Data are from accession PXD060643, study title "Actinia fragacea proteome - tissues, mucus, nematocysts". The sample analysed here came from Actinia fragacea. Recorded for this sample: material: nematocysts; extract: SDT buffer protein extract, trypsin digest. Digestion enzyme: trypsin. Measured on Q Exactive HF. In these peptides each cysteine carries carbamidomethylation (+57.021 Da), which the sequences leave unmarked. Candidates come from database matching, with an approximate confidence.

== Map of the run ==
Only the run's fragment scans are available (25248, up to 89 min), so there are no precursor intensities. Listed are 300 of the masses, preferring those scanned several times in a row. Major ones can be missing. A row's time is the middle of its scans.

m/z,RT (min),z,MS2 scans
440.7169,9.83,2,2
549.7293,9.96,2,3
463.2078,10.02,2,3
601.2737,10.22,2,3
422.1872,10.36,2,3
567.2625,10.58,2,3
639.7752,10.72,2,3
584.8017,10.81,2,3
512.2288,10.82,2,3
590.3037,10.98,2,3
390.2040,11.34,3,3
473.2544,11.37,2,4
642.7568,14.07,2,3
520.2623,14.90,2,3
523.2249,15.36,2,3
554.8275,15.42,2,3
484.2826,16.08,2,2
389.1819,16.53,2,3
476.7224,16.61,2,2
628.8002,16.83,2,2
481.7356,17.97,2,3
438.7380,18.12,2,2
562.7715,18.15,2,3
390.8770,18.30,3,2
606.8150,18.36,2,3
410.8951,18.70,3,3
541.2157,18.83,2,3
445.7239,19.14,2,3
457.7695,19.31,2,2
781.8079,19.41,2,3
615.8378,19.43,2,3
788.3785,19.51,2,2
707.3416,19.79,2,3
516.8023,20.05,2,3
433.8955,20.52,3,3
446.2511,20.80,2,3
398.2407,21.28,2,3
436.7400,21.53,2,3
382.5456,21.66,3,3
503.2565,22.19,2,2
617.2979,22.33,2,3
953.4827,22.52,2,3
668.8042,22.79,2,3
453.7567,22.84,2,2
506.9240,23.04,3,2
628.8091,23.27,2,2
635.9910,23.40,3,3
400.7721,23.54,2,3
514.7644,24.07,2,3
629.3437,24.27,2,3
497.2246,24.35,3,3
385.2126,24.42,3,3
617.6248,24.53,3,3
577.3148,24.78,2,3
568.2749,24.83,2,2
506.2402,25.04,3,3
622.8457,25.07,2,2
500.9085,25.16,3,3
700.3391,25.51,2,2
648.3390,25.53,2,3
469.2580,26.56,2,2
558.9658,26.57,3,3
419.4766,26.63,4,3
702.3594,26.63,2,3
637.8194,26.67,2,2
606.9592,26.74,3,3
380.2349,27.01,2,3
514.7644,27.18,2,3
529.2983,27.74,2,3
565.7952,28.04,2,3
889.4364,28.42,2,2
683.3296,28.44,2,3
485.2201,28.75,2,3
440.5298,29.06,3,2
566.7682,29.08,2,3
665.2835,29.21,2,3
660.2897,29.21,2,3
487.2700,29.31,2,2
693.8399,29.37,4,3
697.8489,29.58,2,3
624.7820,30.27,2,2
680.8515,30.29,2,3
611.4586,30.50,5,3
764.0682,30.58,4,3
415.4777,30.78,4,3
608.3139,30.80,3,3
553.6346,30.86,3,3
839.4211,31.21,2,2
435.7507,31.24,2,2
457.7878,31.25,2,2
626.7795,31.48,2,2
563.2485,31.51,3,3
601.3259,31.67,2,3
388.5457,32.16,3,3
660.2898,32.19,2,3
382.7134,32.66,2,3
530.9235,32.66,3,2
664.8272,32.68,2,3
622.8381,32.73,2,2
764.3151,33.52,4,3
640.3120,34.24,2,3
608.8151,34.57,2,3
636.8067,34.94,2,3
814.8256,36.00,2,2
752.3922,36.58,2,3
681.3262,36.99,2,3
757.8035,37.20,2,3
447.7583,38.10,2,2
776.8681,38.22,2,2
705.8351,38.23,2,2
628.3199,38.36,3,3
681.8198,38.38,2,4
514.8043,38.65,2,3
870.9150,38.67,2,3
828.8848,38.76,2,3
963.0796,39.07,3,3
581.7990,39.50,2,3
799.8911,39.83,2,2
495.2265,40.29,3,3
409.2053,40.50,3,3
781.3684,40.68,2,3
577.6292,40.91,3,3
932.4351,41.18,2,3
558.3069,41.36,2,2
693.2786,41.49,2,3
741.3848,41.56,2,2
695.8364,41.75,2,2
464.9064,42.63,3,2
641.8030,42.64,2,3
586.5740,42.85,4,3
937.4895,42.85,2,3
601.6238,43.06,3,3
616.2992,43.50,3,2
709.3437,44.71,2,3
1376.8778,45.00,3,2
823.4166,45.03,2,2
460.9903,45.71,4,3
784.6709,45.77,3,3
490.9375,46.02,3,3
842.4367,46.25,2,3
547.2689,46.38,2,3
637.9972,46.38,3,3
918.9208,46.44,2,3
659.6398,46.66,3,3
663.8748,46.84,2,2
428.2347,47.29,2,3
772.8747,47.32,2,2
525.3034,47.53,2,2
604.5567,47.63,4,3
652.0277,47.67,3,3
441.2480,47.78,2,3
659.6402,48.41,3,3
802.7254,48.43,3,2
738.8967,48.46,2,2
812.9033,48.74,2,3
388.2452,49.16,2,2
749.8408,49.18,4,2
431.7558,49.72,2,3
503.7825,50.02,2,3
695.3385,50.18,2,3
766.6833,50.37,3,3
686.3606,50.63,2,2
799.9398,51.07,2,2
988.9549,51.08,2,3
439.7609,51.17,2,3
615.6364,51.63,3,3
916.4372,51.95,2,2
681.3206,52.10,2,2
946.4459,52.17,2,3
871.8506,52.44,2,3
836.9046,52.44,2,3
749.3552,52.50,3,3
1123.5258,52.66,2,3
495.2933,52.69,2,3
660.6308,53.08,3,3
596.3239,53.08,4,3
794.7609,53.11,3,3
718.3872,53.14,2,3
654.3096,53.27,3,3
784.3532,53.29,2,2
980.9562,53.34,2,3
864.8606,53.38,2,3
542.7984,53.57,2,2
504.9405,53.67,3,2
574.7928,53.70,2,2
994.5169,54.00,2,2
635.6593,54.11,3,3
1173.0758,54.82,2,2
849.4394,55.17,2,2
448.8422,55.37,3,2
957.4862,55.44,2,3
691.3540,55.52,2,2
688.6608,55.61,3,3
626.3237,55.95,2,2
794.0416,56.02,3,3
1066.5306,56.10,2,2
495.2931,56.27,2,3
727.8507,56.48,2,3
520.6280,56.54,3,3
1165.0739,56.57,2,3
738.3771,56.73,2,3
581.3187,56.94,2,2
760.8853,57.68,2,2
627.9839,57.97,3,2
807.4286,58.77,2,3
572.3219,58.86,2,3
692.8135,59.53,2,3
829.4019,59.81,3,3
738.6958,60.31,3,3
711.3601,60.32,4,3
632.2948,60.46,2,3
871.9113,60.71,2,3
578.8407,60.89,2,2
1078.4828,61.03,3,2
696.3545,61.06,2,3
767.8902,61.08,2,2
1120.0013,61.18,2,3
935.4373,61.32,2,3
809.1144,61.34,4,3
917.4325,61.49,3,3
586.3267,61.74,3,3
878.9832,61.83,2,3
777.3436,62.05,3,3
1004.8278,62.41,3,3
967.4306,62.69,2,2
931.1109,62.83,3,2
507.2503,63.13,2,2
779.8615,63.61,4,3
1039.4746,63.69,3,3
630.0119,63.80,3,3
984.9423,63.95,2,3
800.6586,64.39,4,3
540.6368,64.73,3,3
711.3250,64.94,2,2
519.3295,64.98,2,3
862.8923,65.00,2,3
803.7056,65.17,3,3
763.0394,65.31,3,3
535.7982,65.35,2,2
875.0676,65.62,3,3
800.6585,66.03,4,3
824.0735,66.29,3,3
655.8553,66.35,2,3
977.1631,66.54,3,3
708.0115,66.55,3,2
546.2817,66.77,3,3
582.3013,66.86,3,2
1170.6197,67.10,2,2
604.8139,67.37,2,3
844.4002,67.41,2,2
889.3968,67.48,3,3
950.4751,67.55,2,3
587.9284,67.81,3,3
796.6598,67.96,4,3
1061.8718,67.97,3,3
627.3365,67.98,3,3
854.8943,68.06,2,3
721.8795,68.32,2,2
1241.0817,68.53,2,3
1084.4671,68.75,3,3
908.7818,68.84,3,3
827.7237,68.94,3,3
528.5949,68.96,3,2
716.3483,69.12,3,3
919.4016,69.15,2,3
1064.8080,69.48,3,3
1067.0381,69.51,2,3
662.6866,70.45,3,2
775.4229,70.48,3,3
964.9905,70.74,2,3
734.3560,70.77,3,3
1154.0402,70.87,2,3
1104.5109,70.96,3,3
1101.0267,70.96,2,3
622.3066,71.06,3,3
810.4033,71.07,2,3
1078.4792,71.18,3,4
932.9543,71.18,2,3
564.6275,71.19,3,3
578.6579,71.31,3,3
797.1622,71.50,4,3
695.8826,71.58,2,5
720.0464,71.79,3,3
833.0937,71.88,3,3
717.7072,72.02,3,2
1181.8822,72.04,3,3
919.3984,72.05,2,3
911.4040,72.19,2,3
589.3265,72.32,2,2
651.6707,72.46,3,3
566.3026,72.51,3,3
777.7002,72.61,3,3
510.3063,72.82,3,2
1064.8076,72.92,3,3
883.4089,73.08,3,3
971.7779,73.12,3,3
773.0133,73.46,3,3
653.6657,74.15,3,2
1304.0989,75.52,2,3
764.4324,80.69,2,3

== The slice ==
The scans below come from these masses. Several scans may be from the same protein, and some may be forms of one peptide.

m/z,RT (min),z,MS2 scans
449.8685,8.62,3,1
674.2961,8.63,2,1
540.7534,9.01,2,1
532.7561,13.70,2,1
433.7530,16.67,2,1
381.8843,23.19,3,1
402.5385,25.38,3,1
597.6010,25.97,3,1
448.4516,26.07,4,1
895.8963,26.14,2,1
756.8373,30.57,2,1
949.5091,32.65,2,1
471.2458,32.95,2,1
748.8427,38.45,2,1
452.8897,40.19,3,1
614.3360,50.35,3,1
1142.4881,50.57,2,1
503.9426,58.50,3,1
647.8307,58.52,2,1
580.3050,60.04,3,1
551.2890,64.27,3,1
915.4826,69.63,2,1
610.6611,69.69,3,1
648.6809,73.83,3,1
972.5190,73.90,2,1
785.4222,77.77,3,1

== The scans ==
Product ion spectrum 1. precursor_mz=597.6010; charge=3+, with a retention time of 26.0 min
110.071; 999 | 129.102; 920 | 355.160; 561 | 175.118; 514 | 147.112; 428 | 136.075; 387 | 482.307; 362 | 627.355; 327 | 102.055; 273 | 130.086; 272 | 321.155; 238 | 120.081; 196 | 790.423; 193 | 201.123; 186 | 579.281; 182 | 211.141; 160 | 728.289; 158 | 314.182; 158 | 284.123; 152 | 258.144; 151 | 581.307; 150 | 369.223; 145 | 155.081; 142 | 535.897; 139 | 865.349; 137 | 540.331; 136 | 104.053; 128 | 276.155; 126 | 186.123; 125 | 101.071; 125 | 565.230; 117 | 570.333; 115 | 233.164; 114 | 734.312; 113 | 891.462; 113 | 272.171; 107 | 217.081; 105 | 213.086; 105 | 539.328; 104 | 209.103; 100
Peak assignments:
110.071,immonium H
129.102,y1-H2O
147.112,y1
136.075,immonium Y
102.055,immonium E
130.086,y1-NH3
728.289,y5
258.144,y2-H2O
865.349,y6
104.053,immonium M
276.155,y2
565.230,y4
734.312,y12 2+
Top hit: VSHAASELMHYCEEK
Match confidence: 90%
From: Guanine nucleotide-binding protein subunit gamma (LOC116308490, A0A6P8JEE8, Actinia tenebrosa)

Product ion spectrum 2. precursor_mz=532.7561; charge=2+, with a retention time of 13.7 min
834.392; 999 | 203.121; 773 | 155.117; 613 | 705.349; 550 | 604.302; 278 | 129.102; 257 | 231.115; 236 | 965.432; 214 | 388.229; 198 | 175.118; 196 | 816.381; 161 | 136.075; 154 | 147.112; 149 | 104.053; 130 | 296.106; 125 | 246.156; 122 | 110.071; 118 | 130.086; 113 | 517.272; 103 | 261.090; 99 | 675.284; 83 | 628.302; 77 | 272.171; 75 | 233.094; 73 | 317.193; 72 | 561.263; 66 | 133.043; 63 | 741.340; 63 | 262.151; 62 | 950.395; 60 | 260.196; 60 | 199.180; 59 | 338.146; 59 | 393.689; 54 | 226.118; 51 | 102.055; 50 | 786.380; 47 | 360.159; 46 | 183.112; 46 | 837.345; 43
Peak assignments:
834.392,y8
203.121,a2
705.349,y7
604.302,y6
231.115,b2
965.432,y9
388.229,y4
175.118,y1
816.381,y8-H2O
104.053,immonium M
246.156,y2
517.272,y5
261.090,int(ME)
233.094,int(ME-CO)
317.193,y3
102.055,immonium E
360.159,b3
Top hit: VMETSEAAAR
Match confidence: 99%
From: Coactosin-like protein (LOC116291949, A0A6P8HQV9, Actinia tenebrosa)

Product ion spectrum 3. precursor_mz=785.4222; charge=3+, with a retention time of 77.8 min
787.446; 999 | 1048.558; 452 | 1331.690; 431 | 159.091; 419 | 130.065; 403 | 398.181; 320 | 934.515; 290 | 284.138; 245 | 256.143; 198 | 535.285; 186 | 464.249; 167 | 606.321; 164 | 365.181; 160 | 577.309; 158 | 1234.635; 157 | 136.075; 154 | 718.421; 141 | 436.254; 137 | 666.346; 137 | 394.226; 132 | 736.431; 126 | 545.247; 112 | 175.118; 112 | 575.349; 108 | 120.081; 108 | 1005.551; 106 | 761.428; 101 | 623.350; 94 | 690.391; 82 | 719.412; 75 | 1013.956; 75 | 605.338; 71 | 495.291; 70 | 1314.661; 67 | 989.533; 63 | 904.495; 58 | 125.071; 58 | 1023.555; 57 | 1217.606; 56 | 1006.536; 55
Peak assignments:
787.446,y7
1048.558,y9
1331.690,y11
159.091,immonium W
398.181,int(PWN)
934.515,y8
284.138,int(PW)
256.143,int(PW-CO)
535.285,b6-NH3
464.249,b5-NH3
606.321,b7-NH3
365.181,b4-NH3
577.309,y5
1234.635,y10
718.421,b8-H2O
666.346,y11 2+
394.226,y7 2+
736.431,b8
545.247,int(PWNF)
175.118,y1
120.081,immonium F
1005.551,b10-H2O
623.350,b7
690.391,y6
719.412,b8-NH3
605.338,b7-H2O
495.291,int(PVGVAA)
1314.661,y11-NH3
904.495,b9-H2O
1023.555,b10
1217.606,y10-NH3
1006.536,b10-NH3
Top hit: QPVGVAALWTPWNFPLGMITR
Match confidence: 99%
From: Succinate-semialdehyde dehydrogenase (LOC116301406, A0A6P8IHX6, Actinia tenebrosa)

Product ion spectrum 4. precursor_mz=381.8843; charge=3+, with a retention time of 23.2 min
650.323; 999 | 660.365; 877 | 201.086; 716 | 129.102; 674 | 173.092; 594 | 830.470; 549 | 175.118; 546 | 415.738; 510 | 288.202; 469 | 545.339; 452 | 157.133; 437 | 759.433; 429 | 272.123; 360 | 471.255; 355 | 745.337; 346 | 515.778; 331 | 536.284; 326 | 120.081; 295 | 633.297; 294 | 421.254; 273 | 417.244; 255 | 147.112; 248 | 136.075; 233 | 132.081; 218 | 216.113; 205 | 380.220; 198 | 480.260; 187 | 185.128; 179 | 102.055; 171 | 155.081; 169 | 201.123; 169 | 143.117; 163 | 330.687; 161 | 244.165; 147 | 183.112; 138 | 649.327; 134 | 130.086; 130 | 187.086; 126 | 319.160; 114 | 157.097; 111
Peak assignments:
660.365,y5
201.086,int(AE)
173.092,int(AE-CO)
830.470,y7
175.118,y1
415.738,y7 2+
288.202,y2
545.339,y4
157.133,a2
759.433,y6
272.123,int(AEA)
471.255,y8-H2O 2+
515.778,y9 2+
417.244,y3
380.220,y6 2+
480.260,y8 2+
185.128,b2
102.055,immonium E
330.687,y5 2+
Top hit: LAEAVDKELR
Match confidence: 99%
From: Succinate-semialdehyde dehydrogenase (LOC116301406, A0A6P8IHX6, Actinia tenebrosa)

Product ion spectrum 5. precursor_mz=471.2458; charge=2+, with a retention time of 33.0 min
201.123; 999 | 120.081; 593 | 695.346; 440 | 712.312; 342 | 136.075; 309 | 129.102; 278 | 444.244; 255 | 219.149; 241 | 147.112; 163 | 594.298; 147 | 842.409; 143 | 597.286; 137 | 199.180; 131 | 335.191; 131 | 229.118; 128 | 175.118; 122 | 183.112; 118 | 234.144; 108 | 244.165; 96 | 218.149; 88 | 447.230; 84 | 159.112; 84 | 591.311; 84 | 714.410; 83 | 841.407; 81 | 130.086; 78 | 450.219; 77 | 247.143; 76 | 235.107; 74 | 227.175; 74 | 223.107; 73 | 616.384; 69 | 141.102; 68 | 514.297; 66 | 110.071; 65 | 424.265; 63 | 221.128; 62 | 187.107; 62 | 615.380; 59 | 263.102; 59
Peak assignments:
120.081,immonium F
695.346,y6
219.149,a2
594.298,y5
842.409,y7
175.118,y1
447.230,y4
247.143,b2
Top hit: VFTFNSAR
Match confidence: 99%
From: Calcium-transporting ATPase (LOC116299016, A0A6P8ICL2, Actinia tenebrosa)

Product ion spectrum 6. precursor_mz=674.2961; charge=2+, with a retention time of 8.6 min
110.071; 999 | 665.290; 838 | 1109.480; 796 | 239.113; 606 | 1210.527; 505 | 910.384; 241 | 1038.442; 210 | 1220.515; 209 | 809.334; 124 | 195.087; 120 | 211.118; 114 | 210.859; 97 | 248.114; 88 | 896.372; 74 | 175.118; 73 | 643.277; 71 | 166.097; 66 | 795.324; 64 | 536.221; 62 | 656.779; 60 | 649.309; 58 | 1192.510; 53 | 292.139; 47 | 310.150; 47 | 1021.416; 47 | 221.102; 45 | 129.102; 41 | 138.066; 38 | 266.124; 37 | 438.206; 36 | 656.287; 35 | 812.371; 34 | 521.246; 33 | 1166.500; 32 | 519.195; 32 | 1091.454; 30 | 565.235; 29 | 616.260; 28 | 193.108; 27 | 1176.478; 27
Peak assignments:
110.071,immonium H
665.290,prec-H2O 2+
1109.480,y9
239.113,b2
1210.527,y10
910.384,y7
1038.442,y8
809.334,y6
211.118,a2
175.118,y1
536.221,y4
649.309,y5
1192.510,y10-H2O
292.139,b3-H2O
310.150,b3
1021.416,y8-NH3
221.102,b2-H2O
438.206,b4
812.371,b7
521.246,b5-H2O
519.195,y4-NH3
Top hit: HTAQTCICSNR
Match confidence: 99%
From: Succinate-semialdehyde dehydrogenase (LOC116301406, A0A6P8IHX6, Actinia tenebrosa)

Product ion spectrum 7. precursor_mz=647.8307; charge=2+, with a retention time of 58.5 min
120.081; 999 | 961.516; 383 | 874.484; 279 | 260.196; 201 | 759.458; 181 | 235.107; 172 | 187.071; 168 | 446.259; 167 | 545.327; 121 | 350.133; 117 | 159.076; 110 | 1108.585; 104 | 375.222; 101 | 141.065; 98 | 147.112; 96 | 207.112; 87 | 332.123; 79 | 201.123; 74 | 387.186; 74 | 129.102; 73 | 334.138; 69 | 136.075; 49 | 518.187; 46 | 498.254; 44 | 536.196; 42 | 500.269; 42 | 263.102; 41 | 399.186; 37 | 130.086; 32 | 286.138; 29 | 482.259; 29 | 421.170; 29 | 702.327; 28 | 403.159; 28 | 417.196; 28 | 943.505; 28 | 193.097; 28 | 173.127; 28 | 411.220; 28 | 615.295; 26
Peak assignments:
120.081,immonium F
961.516,y9
874.484,y8
260.196,y2
759.458,y7
235.107,int(FS)
187.071,b2
446.259,y4
545.327,y5
350.133,int(DFS)
159.076,a2
1108.585,y10
375.222,y3
147.112,y1
207.112,int(FS-CO)
332.123,int(DFS-H2O)
201.123,int(TV)
387.186,int(TVAD)
129.102,y1-H2O
334.138,b3
518.187,b5-H2O
536.196,b5
263.102,int(DF)
130.086,y1-NH3
286.138,int(VAD)
421.170,b4
403.159,b4-H2O
417.196,int(SDIT)
943.505,y9-H2O
173.127,int(TV-CO)
Top hit: ADFSDITVADLK
Match confidence: 99%
From: Calcium-transporting ATPase (LOC116299016, A0A6P8ICL2, Actinia tenebrosa)

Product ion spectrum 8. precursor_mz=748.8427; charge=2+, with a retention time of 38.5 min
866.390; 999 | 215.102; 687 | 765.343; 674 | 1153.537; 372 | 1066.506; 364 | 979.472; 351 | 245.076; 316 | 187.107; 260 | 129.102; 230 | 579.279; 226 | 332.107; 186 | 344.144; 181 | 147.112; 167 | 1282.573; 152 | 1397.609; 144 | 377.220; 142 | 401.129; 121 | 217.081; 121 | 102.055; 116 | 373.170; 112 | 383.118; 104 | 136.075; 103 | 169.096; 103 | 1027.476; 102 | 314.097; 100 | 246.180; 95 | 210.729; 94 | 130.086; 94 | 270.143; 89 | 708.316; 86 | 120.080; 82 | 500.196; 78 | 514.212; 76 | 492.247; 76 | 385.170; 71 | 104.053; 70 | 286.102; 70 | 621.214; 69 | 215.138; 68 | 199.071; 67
Peak assignments:
866.390,y8
215.102,b2
765.343,y7
1153.537,y11
1066.506,y10
979.472,y9
245.076,int(DE)
187.107,a2
129.102,y1-H2O
579.279,y5
332.107,int(DES)
344.144,b3
147.112,y1
1282.573,y12
1397.609,y13
377.220,y3
217.081,int(ES)
102.055,immonium E
314.097,int(DES-H2O)
246.180,y2
130.086,y1-NH3
708.316,y6
500.196,b5-H2O
492.247,y4
104.053,immonium M
215.138,int(LT)
199.071,int(ES-H2O)
Top hit: VDESSLTGESDMVK
Match confidence: 99%
From: Calcium-transporting ATPase (LOC116299016, A0A6P8ICL2, Actinia tenebrosa)

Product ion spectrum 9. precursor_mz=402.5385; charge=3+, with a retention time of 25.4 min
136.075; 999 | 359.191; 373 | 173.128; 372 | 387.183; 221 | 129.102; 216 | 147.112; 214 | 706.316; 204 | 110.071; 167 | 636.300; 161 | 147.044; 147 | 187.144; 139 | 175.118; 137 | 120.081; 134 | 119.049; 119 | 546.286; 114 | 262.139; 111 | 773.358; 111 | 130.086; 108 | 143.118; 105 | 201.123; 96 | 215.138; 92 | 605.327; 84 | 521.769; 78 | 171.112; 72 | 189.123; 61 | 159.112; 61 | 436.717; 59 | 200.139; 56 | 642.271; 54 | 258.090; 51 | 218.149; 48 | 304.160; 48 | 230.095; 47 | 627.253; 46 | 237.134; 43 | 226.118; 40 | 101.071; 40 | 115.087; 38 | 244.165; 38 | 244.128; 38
Peak assignments:
136.075,immonium Y
387.183,y7 2+
129.102,y1-H2O
147.112,y1
110.071,immonium H
636.300,y6
262.139,y2
773.358,y7
130.086,y1-NH3
143.118,int(GI-CO)
521.769,y10 2+
171.112,int(GI)
436.717,y8 2+
237.134,int(VH)
244.128,y2-H2O
Top hit: YGIVHGSVMDK
Match confidence: 99%
From: Coactosin-like protein (LOC116291949, A0A6P8HQV9, Actinia tenebrosa)

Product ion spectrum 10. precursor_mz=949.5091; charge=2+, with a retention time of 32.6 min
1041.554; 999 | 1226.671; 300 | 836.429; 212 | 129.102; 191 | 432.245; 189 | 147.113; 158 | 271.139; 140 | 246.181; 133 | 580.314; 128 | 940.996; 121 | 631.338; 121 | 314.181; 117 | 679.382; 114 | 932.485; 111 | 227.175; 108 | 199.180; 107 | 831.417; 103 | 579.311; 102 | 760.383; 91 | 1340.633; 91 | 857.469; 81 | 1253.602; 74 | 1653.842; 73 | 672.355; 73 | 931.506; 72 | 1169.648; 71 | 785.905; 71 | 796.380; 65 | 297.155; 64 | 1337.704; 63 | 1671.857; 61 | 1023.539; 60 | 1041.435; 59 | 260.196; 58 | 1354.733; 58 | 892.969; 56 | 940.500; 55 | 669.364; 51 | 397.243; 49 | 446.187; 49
Peak assignments:
1041.554,y10
1226.671,y12
836.429,y16 2+
129.102,y1-H2O
432.245,y4
147.113,y1
246.181,y2
940.996,prec-NH3 2+
631.338,y6
314.181,int(QGK)
227.175,b2
199.180,a2
831.417,y8
760.383,y7
857.469,b8
1653.842,y16-H2O
672.355,b6
1169.648,y11
785.905,y15 2+
1337.704,y13-NH3
1671.857,y16
1023.539,y10-H2O
1354.733,y13
892.969,y17 2+
940.500,prec-H2O 2+
397.243,b4-H2O
446.187,int(TSEQ)
Top hit: LLTSEQGKPLAEAQGEVK
Match confidence: 90%
From: Succinate-semialdehyde dehydrogenase (LOC116301406, A0A6P8IHX6, Actinia tenebrosa)

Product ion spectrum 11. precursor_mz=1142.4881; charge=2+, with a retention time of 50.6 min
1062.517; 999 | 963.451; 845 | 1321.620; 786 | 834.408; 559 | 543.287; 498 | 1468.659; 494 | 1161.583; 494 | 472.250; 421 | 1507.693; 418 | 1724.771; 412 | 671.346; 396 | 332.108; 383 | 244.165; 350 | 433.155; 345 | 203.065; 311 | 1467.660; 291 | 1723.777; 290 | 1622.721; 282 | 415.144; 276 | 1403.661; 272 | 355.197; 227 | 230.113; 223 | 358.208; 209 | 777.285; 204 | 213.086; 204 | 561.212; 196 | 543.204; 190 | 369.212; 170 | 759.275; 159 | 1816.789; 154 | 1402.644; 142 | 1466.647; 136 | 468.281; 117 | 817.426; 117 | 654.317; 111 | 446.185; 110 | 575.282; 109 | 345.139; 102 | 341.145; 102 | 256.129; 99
Peak assignments:
1062.517,y9
963.451,y8
1321.620,y11
834.408,y7
543.287,y5
1161.583,y10
472.250,y4
1507.693,y12
1724.771,y14 isotope
671.346,y6
332.108,b3
244.165,y2
433.155,b4
203.065,b2
1723.777,y14
1622.721,y13
415.144,b4-H2O
230.113,int(TQ)
358.208,y3
777.285,b7
561.212,b5
543.204,b5-H2O
759.275,b7-H2O
654.317,y6-NH3
446.185,int(WCV)
345.139,int(QTD)
Top hit: SDETQTDWCVVEYQANNPK
Match confidence: 90%
From: Coactosin-like protein (LOC116291949, A0A6P8HQV9, Actinia tenebrosa)

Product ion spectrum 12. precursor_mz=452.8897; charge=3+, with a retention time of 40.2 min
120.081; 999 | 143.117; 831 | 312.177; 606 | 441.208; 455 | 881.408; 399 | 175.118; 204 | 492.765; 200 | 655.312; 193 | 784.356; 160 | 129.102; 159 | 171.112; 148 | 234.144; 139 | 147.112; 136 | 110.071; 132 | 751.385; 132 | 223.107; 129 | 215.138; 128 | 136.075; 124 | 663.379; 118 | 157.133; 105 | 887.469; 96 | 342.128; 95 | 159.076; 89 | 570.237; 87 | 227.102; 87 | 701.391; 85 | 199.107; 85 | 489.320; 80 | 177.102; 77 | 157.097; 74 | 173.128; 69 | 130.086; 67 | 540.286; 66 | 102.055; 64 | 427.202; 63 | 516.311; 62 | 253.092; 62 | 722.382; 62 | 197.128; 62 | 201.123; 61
Peak assignments:
120.081,immonium F
143.117,a2
312.177,y2
441.208,y7 2+
881.408,y7
175.118,y1
655.312,y5
784.356,y6
171.112,b2
110.071,immonium H
215.138,int(IT)
342.128,int(PED)
159.076,int(TG)
570.237,int(PEDID)
227.102,int(PE)
199.107,int(PE-CO)
540.286,y4
102.055,immonium E
427.202,y3
253.092,int(DH)
197.128,int(IT-H2O)
Top hit: GITGFPEDIDHR
Match confidence: 99%
From: Calcium-transporting ATPase (LOC116299016, A0A6P8ICL2, Actinia tenebrosa)

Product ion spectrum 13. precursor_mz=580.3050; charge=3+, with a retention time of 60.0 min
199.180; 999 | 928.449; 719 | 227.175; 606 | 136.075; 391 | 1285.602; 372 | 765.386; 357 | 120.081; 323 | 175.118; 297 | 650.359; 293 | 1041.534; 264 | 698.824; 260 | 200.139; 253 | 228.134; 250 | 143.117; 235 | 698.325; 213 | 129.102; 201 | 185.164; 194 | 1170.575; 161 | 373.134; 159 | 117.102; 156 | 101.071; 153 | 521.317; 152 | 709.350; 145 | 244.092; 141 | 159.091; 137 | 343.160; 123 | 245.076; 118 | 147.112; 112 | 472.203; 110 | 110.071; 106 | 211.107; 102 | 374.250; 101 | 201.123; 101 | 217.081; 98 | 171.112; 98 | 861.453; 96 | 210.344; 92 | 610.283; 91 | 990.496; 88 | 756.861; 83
Peak assignments:
199.180,a2
928.449,y7
227.175,b2
136.075,immonium Y
1285.602,y10
765.386,y6
120.081,immonium F
175.118,y1
650.359,y5
1041.534,y8
698.824,y11-NH3 2+
200.139,int(AK)
228.134,int(VQ)
698.325,y11-H2O 2+
1170.575,y9
373.134,int(QDE)
101.071,immonium Q
521.317,y4
244.092,int(QD)
343.160,int(VQD)
245.076,int(DE)
472.203,int(VQDE)
374.250,y3
217.081,int(DE-CO)
756.861,y12 2+
Top hit: ILVQDEIYDEFAKR
Match confidence: 99%
From: Succinate-semialdehyde dehydrogenase (LOC116301406, A0A6P8IHX6, Actinia tenebrosa)

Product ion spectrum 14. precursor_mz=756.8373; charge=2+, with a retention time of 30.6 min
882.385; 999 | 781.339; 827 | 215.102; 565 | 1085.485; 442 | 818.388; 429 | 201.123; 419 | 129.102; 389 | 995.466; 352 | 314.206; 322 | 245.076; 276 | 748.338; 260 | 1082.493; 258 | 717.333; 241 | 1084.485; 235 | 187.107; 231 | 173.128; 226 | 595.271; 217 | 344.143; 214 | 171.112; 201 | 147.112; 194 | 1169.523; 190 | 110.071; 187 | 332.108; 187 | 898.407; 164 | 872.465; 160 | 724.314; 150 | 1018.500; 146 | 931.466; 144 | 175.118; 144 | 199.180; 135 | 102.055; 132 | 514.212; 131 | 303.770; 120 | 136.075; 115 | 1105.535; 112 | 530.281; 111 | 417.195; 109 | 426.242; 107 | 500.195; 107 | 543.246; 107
Relative to scan 8, the neutral mass is about 15.99 Da heavier. The peaks in common include that scan's b2, b3 and y1. Shifted by that mass: scan 8's y5 to 595.271, y6 to 724.314, y7 to 781.339, y8 to 882.385, y9 to 995.466.
Peak assignments:
882.385,y8
781.339,y7
215.102,b2
818.388,y8-CH4SO
201.123,int(SL)
129.102,y1-H2O
995.466,y9
245.076,int(DE)
1082.493,y10
717.333,y7-CH4SO
187.107,a2
173.128,int(SL-CO)
595.271,y5
344.143,b3
147.112,y1
1169.523,y11
332.108,int(DES)
724.314,y6
1018.500,y10-CH4SO
931.466,y9-CH4SO
102.055,immonium E
1105.535,y11-CH4SO
417.195,int(ESSL)
500.195,b5-H2O
Top hit: VDESSLTGESDM(ox)VK
Match confidence: 99%
From: Calcium-transporting ATPase (LOC116299016, A0A6P8ICL2, Actinia tenebrosa)

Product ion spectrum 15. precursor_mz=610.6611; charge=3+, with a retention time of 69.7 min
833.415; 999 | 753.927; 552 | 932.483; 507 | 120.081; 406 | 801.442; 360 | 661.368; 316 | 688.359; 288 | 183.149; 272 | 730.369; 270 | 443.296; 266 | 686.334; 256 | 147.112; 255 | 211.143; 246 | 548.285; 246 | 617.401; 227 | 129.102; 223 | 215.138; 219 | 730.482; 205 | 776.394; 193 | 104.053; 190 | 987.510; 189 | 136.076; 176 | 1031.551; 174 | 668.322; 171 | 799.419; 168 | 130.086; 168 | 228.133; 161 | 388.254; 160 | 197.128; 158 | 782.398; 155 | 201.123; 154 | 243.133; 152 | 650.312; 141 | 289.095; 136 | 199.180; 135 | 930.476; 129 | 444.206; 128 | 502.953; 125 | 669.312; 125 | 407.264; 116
Peak assignments:
833.415,y7
932.483,y8
661.368,y5
686.334,b6
147.112,y1
548.285,y4
129.102,y1-H2O
215.138,a2
776.394,y6
1031.551,y9
668.322,b6-H2O
799.419,b7
130.086,y1-NH3
228.133,int(LN)
388.254,y3
782.398,b7-NH3
243.133,b2
289.095,int(CQ)
444.206,int(LNSE)
669.312,b6-NH3
Top hit: EILNSEIVVGDLCQIK
Match confidence: 99%
From: Calcium-transporting ATPase (LOC116299016, A0A6P8ICL2, Actinia tenebrosa)
Another precursor seems to contribute: LPLPPVILGSLGDDPAKK [z=3] - b2 211.143, y4 443.296, b6 617.401, y7 730.369, b7 730.482, y10 987.510

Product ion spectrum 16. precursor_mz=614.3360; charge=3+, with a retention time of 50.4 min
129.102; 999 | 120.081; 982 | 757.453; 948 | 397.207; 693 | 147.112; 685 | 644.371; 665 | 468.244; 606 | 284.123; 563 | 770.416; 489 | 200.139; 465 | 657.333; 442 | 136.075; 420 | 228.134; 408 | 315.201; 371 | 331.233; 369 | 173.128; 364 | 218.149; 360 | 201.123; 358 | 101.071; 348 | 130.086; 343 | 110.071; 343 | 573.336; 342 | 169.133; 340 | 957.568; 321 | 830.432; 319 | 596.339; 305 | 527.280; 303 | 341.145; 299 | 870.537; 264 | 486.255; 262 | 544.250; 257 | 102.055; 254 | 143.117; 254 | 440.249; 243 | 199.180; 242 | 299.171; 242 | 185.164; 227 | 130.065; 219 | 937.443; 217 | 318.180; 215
Peak assignments:
129.102,y1-H2O
147.112,y1
770.416,b6
200.139,y2-H2O
657.333,b5
331.233,y3
218.149,y2
201.123,y2-NH3
101.071,immonium Q
130.086,y1-NH3
830.432,y7
527.280,y9-H2O 2+
544.250,b4
102.055,immonium E
Top hit: KWNDLILQNQEQLAK
Match confidence: 99%
From: Succinate-semialdehyde dehydrogenase (LOC116301406, A0A6P8IHX6, Actinia tenebrosa)

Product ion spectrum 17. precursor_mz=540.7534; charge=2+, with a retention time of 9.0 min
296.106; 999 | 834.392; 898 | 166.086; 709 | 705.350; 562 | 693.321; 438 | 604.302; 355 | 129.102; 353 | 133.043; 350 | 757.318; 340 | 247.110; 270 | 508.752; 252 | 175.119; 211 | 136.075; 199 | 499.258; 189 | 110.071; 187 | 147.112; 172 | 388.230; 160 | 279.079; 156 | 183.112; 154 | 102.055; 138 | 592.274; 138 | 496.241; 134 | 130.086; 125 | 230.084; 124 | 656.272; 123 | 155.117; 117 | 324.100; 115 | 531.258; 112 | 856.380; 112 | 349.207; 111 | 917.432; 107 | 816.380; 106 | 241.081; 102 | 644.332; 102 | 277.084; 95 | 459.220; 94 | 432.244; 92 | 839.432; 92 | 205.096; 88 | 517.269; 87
Relative to scan 2, this peptide measures about 15.99 Da heavier. Shared peaks include scan 2's y1, y4, y5, y6, y7 and y8. Moved by the same mass: that scan's b2 to 247.110.
Peak assignments:
834.392,y8
705.350,y7
604.302,y6
247.110,b2
508.752,prec-CH4SO 2+
175.119,y1
499.258,y5-H2O
388.230,y4
183.112,b2-CH4SO
102.055,immonium E
917.432,y9-CH4SO
816.380,y8-H2O
517.269,y5
Top hit: VM(ox)ETSEAAAR
Match confidence: 99%
From: Coactosin-like protein (LOC116291949, A0A6P8HQV9, Actinia tenebrosa)

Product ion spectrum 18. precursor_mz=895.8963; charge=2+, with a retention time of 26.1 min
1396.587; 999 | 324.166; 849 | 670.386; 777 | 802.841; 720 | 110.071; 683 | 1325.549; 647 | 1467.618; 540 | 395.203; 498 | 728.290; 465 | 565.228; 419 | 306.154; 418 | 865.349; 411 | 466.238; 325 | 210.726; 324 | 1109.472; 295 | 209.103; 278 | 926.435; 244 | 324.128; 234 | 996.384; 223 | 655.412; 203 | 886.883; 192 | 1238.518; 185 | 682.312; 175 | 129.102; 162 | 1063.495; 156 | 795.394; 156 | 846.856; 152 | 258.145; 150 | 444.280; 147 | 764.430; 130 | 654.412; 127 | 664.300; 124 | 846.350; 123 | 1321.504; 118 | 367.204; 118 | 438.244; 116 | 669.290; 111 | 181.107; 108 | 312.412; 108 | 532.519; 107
The same neutral mass as scan 1, at another charge and at about the same time. The peaks in common include scan 1's y4, y5 and y6.
Peak assignments:
1396.587,y11
324.166,b3
802.841,y13 2+
110.071,immonium H
1325.549,y10
1467.618,y12
395.203,b4
728.290,y5
565.228,y4
306.154,b3-H2O
865.349,y6
466.238,b5
1109.472,y8
209.103,int(HA)
926.435,b9
996.384,y7
886.883,prec-H2O 2+
1238.518,y9
682.312,b7
129.102,y1-H2O
1063.495,b10
795.394,b8
846.856,y14 2+ isotope
258.145,y2-H2O
664.300,b7-H2O
846.350,y14 2+
438.244,a5
181.107,int(HA-CO)
Top hit: VSHAASELMHYCEEK
Match confidence: 99%
From: Guanine nucleotide-binding protein subunit gamma (LOC116308490, A0A6P8JEE8, Actinia tenebrosa)

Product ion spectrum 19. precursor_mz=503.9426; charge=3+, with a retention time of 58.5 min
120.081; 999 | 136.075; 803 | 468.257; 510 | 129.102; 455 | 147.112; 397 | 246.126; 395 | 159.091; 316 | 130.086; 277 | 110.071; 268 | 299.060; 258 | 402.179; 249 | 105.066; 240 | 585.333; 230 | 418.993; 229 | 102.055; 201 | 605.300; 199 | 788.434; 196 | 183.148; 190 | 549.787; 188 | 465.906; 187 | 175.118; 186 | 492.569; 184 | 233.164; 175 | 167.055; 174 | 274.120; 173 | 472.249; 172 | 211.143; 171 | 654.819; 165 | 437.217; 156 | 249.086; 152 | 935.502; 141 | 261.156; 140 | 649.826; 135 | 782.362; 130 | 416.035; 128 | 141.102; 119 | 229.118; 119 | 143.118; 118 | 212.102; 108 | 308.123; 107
Peak assignments:
129.102,y1-H2O
147.112,y1
246.126,a2
130.086,y1-NH3
110.071,immonium H
402.179,b3
585.333,y5
102.055,immonium E
274.120,b2
472.249,y4
Top hit: CIQPLEALLTSHK
Match confidence: 90%
From: H/ACA ribonucleoprotein complex subunit CBF5-like (LOC116295499, A0A6P8HUY7, Actinia tenebrosa)

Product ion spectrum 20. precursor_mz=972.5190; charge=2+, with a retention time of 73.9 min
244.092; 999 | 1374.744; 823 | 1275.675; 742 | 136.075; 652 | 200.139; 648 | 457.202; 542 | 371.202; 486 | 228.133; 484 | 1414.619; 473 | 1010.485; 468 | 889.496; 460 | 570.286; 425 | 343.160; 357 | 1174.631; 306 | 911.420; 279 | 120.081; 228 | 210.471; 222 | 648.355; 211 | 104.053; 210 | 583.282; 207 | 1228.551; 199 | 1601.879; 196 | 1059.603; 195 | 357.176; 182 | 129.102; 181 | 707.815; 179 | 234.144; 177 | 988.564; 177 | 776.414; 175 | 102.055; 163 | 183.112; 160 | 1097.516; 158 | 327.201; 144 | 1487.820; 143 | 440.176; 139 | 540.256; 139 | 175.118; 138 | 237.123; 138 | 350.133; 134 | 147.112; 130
Peak assignments:
244.092,b2
1374.744,y13
1275.675,y12
200.139,int(QV-CO)
457.202,b4
228.133,int(QV)
889.496,y8
570.286,b5
343.160,b3
1174.631,y11
648.355,y6
1601.879,y15
1059.603,y10
129.102,y1-H2O
234.144,y2
988.564,y9
776.414,y7
327.201,int(VNI)
1487.820,y14
440.176,b4-NH3
147.112,y1
Top hit: DQVNIVTDAVLQSDLVSK
Match confidence: 99%
From: Succinate-semialdehyde dehydrogenase (LOC116301406, A0A6P8IHX6, Actinia tenebrosa)

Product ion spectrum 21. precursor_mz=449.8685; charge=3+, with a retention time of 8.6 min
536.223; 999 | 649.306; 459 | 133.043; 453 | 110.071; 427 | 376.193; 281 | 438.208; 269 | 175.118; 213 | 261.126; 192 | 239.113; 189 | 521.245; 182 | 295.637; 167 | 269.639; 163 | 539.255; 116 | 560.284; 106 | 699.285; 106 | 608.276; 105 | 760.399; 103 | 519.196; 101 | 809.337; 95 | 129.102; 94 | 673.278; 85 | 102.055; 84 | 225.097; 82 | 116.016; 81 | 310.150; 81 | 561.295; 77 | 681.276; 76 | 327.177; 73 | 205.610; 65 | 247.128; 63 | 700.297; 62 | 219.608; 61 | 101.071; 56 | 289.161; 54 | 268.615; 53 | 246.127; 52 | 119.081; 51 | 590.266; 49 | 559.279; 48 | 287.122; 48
Same neutral mass as scan 6, at another charge and at about the same time. The peaks in common include that scan's b2, b3, b4, y1, y4, y5 and y6.
Peak assignments:
536.223,y4
649.306,y5
133.043,immonium C(cam)
110.071,immonium H
376.193,y3
438.208,b4
175.118,y1
261.126,b5-H2O 2+
239.113,b2
521.245,b5-H2O
539.255,b5
699.285,b6
519.196,y4-NH3
809.337,y6
310.150,b3
681.276,b6-H2O
219.608,b4 2+
101.071,immonium Q
289.161,y2
268.615,y4 2+
Top hit: HTAQTCICSNR
Match confidence: 99%
From: Succinate-semialdehyde dehydrogenase (LOC116301406, A0A6P8IHX6, Actinia tenebrosa)

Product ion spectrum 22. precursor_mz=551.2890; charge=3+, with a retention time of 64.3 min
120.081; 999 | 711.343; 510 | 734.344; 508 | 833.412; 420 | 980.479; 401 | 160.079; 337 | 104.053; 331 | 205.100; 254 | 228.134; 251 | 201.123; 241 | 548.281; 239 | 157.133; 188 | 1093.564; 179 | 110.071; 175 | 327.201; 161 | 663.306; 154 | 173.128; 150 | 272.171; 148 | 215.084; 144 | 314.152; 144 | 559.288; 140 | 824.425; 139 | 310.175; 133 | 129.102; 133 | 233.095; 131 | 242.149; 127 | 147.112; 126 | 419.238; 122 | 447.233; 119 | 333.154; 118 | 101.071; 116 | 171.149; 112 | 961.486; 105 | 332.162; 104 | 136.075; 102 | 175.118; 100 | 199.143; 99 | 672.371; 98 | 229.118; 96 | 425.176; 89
Peak assignments:
120.081,immonium F
734.344,y6
833.412,y7
980.479,y8
104.053,immonium M
205.100,a2
228.134,int(VQ)
201.123,int(TV)
548.281,y4
1093.564,y9
110.071,immonium H
327.201,int(VVQ)
663.306,y5
173.128,int(TV-CO)
215.084,b2-H2O
314.152,b3-H2O
559.288,b5
310.175,y2
129.102,y1-H2O
233.095,b2
242.149,int(QI)
147.112,y1
447.233,y3
101.071,immonium Q
171.149,int(VV-CO)
332.162,b3
136.075,immonium Y
199.143,int(VV)
672.371,b6
425.176,int(ADTH)
Top hit: MTVVQIFVADTHYK
Match confidence: 99%
From: Calcium-transporting ATPase (LOC116299016, A0A6P8ICL2, Actinia tenebrosa)

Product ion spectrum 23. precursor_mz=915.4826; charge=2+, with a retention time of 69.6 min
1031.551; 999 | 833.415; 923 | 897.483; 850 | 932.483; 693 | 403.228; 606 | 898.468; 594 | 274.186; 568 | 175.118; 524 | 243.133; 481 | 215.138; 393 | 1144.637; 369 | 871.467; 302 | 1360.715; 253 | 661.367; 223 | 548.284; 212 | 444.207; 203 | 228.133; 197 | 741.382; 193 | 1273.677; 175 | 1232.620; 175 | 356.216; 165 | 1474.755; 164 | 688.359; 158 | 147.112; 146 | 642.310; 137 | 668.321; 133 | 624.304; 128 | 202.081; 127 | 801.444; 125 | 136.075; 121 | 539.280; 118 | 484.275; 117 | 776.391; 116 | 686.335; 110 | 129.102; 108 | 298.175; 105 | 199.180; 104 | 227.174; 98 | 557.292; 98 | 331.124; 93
The same neutral mass as scan 15, in a different charge state and at about the same time. Shared peaks include that scan's b6, y1, y4, y5, y6, y7, y8 and y9.
Peak assignments:
1031.551,y9
833.415,y7
932.483,y8
243.133,b2
215.138,a2
1144.637,y10
1360.715,y12
661.367,y5
548.284,y4
444.207,int(LNSE)
228.133,int(LN)
1273.677,y11
356.216,b3
1474.755,y13
147.112,y1
668.321,b6-H2O
202.081,int(NS)
539.280,b5-H2O
776.391,y6
686.335,b6
129.102,y1-H2O
199.180,int(IL-CO)
227.174,int(IL)
557.292,b5
331.124,int(NSE)
Top hit: EILNSEIVVGDLCQIK
Match confidence: 90%
From: Calcium-transporting ATPase (LOC116299016, A0A6P8ICL2, Actinia tenebrosa)

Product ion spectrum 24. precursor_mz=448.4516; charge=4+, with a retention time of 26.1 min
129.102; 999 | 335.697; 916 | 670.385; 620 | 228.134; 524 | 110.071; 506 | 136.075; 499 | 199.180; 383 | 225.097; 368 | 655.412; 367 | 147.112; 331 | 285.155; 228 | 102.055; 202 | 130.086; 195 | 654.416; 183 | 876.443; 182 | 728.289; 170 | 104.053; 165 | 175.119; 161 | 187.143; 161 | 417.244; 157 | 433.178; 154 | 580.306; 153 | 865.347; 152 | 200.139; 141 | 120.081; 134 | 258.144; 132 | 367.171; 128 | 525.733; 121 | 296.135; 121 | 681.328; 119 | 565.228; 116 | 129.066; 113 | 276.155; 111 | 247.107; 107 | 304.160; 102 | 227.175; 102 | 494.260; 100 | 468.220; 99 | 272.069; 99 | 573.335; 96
Same neutral mass as scan 18, at another charge and at about the same time. The peaks in common include that scan's y4, y5 and y6.
Peak assignments:
129.102,y1-H2O
110.071,immonium H
136.075,immonium Y
147.112,y1
102.055,immonium E
130.086,y1-NH3
728.289,y5
104.053,immonium M
433.178,y6 2+
865.347,y6
258.144,y2-H2O
367.171,int(SHAA)
296.135,int(SHA)
565.228,y4
276.155,y2
Top hit: VSHAASELMHYCEEK
Match confidence: 90%
From: Guanine nucleotide-binding protein subunit gamma (LOC116308490, A0A6P8JEE8, Actinia tenebrosa)

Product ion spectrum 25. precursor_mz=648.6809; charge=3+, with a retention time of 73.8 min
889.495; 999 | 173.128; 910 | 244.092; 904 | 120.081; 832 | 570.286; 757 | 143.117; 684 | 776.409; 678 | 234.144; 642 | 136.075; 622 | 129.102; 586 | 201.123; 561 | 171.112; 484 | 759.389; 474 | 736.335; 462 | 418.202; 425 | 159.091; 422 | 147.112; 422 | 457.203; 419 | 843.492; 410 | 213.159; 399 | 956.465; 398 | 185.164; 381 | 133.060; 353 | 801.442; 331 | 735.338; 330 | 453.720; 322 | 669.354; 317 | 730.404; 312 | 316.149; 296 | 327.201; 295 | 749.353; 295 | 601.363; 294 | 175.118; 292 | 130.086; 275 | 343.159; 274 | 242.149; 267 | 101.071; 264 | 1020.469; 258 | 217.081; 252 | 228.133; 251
The same neutral mass as scan 20, in a different charge state and at about the same time. Recurring here: that scan's b2, b3, b4, b5, y1, y2, y7 and y8.
Peak assignments:
889.495,y8
244.092,b2
570.286,b5
776.409,y7
234.144,y2
129.102,y1-H2O
759.389,y7-NH3
147.112,y1
457.203,b4
956.465,b9
801.442,y15 2+
669.354,b6
316.149,int(VTD)
327.201,int(VNI)
130.086,y1-NH3
343.159,b3
101.071,immonium Q
Top hit: DQVNIVTDAVLQSDLVSK
Match confidence: 99%
From: Succinate-semialdehyde dehydrogenase (LOC116301406, A0A6P8IHX6, Actinia tenebrosa)

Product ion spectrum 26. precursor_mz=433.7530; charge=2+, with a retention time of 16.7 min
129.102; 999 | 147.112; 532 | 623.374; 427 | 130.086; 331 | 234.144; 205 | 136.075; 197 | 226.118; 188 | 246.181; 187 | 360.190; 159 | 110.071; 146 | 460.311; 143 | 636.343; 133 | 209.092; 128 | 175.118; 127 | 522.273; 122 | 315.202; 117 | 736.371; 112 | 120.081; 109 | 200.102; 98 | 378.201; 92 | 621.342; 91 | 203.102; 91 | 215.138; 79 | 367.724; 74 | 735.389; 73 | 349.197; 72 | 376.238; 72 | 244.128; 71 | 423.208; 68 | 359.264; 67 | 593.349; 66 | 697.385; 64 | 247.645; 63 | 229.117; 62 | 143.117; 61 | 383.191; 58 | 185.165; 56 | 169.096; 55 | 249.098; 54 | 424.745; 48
Peak assignments:
129.102,y1-H2O
147.112,y1
623.374,y5
130.086,y1-NH3
136.075,immonium Y
226.118,b2-H2O
246.181,y2
360.190,int(YTL-H2O)
460.311,y4
378.201,int(YTL)
367.724,y6-NH3 2+
376.238,y6 2+
244.128,b2
359.264,y3
424.745,prec-H2O 2+
Top hit: DKYTLVK
Match confidence: 99%
From: Calcium-transporting ATPase (LOC116299016, A0A6P8ICL2, Actinia tenebrosa)

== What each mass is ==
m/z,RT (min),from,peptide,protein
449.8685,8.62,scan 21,HTAQTCICSNR,Succinate-semialdehyde dehydrogenase (A0A6P8IHX6)
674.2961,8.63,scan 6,HTAQTCICSNR,Succinate-semialdehyde dehydrogenase (A0A6P8IHX6)
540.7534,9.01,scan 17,VM(ox)ETSEAAAR,Coactosin-like protein (A0A6P8HQV9)
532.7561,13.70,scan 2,VMETSEAAAR,Coactosin-like protein (A0A6P8HQV9)
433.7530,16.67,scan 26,DKYTLVK,Calcium-transporting ATPase (A0A6P8ICL2)
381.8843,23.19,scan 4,LAEAVDKELR,Succinate-semialdehyde dehydrogenase (A0A6P8IHX6)
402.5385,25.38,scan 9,YGIVHGSVMDK,Coactosin-like protein (A0A6P8HQV9)
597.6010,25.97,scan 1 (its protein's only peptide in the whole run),VSHAASELMHYCEEK,Guanine nucleotide-binding protein subunit gamma (A0A6P8JEE8) (rests on one peptide)
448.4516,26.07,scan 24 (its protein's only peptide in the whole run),VSHAASELMHYCEEK,Guanine nucleotide-binding protein subunit gamma (A0A6P8JEE8) (rests on one peptide)
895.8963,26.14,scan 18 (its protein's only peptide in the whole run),VSHAASELMHYCEEK,Guanine nucleotide-binding protein subunit gamma (A0A6P8JEE8) (rests on one peptide)
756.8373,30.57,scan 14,VDESSLTGESDM(ox)VK,Calcium-transporting ATPase (A0A6P8ICL2)
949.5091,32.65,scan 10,LLTSEQGKPLAEAQGEVK,Succinate-semialdehyde dehydrogenase (A0A6P8IHX6)
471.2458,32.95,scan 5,VFTFNSAR,Calcium-transporting ATPase (A0A6P8ICL2)
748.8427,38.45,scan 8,VDESSLTGESDMVK,Calcium-transporting ATPase (A0A6P8ICL2)
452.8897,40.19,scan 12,GITGFPEDIDHR,Calcium-transporting ATPase (A0A6P8ICL2)
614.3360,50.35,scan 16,KWNDLILQNQEQLAK,Succinate-semialdehyde dehydrogenase (A0A6P8IHX6)
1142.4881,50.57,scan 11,SDETQTDWCVVEYQANNPK,Coactosin-like protein (A0A6P8HQV9)
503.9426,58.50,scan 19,CIQPLEALLTSHK,H/ACA ribonucleoprotein complex subunit CBF5-like (A0A6P8HUY7)
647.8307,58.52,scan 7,ADFSDITVADLK,Calcium-transporting ATPase (A0A6P8ICL2)
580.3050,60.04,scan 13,ILVQDEIYDEFAKR,Succinate-semialdehyde dehydrogenase (A0A6P8IHX6)
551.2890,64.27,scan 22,MTVVQIFVADTHYK,Calcium-transporting ATPase (A0A6P8ICL2)
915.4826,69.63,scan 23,EILNSEIVVGDLCQIK,Calcium-transporting ATPase (A0A6P8ICL2)
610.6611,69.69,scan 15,EILNSEIVVGDLCQIK,Calcium-transporting ATPase (A0A6P8ICL2)
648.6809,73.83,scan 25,DQVNIVTDAVLQSDLVSK,Succinate-semialdehyde dehydrogenase (A0A6P8IHX6)
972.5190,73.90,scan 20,DQVNIVTDAVLQSDLVSK,Succinate-semialdehyde dehydrogenase (A0A6P8IHX6)
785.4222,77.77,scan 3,QPVGVAALWTPWNFPLGMITR,Succinate-semialdehyde dehydrogenase (A0A6P8IHX6)

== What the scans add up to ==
- Scans 2, 9, 11 and 17: 3 peptides of Coactosin-like protein (LOC116291949, A0A6P8HQV9, Actinia tenebrosa). These scans cover residues 101-111, 146-155 and 199-217 of its 326 residues.
- Scans 3, 4, 6, 10, 13, 16, 20, 21 and 25: 7 peptides of Succinate-semialdehyde dehydrogenase (LOC116301406, A0A6P8IHX6, Actinia tenebrosa). These scans cover residues 86-118, 153-173, 222-239 and 295-329 of its 497 residues.
- Scans 5, 7, 8, 12, 14, 15, 22, 23 and 26: 7 peptides of Calcium-transporting ATPase (LOC116299016, A0A6P8ICL2, Actinia tenebrosa). These scans cover residues 25-36, 70-81, 192-207, 226-239, 455-468, 547-554 and 745-751 of its 1142 residues.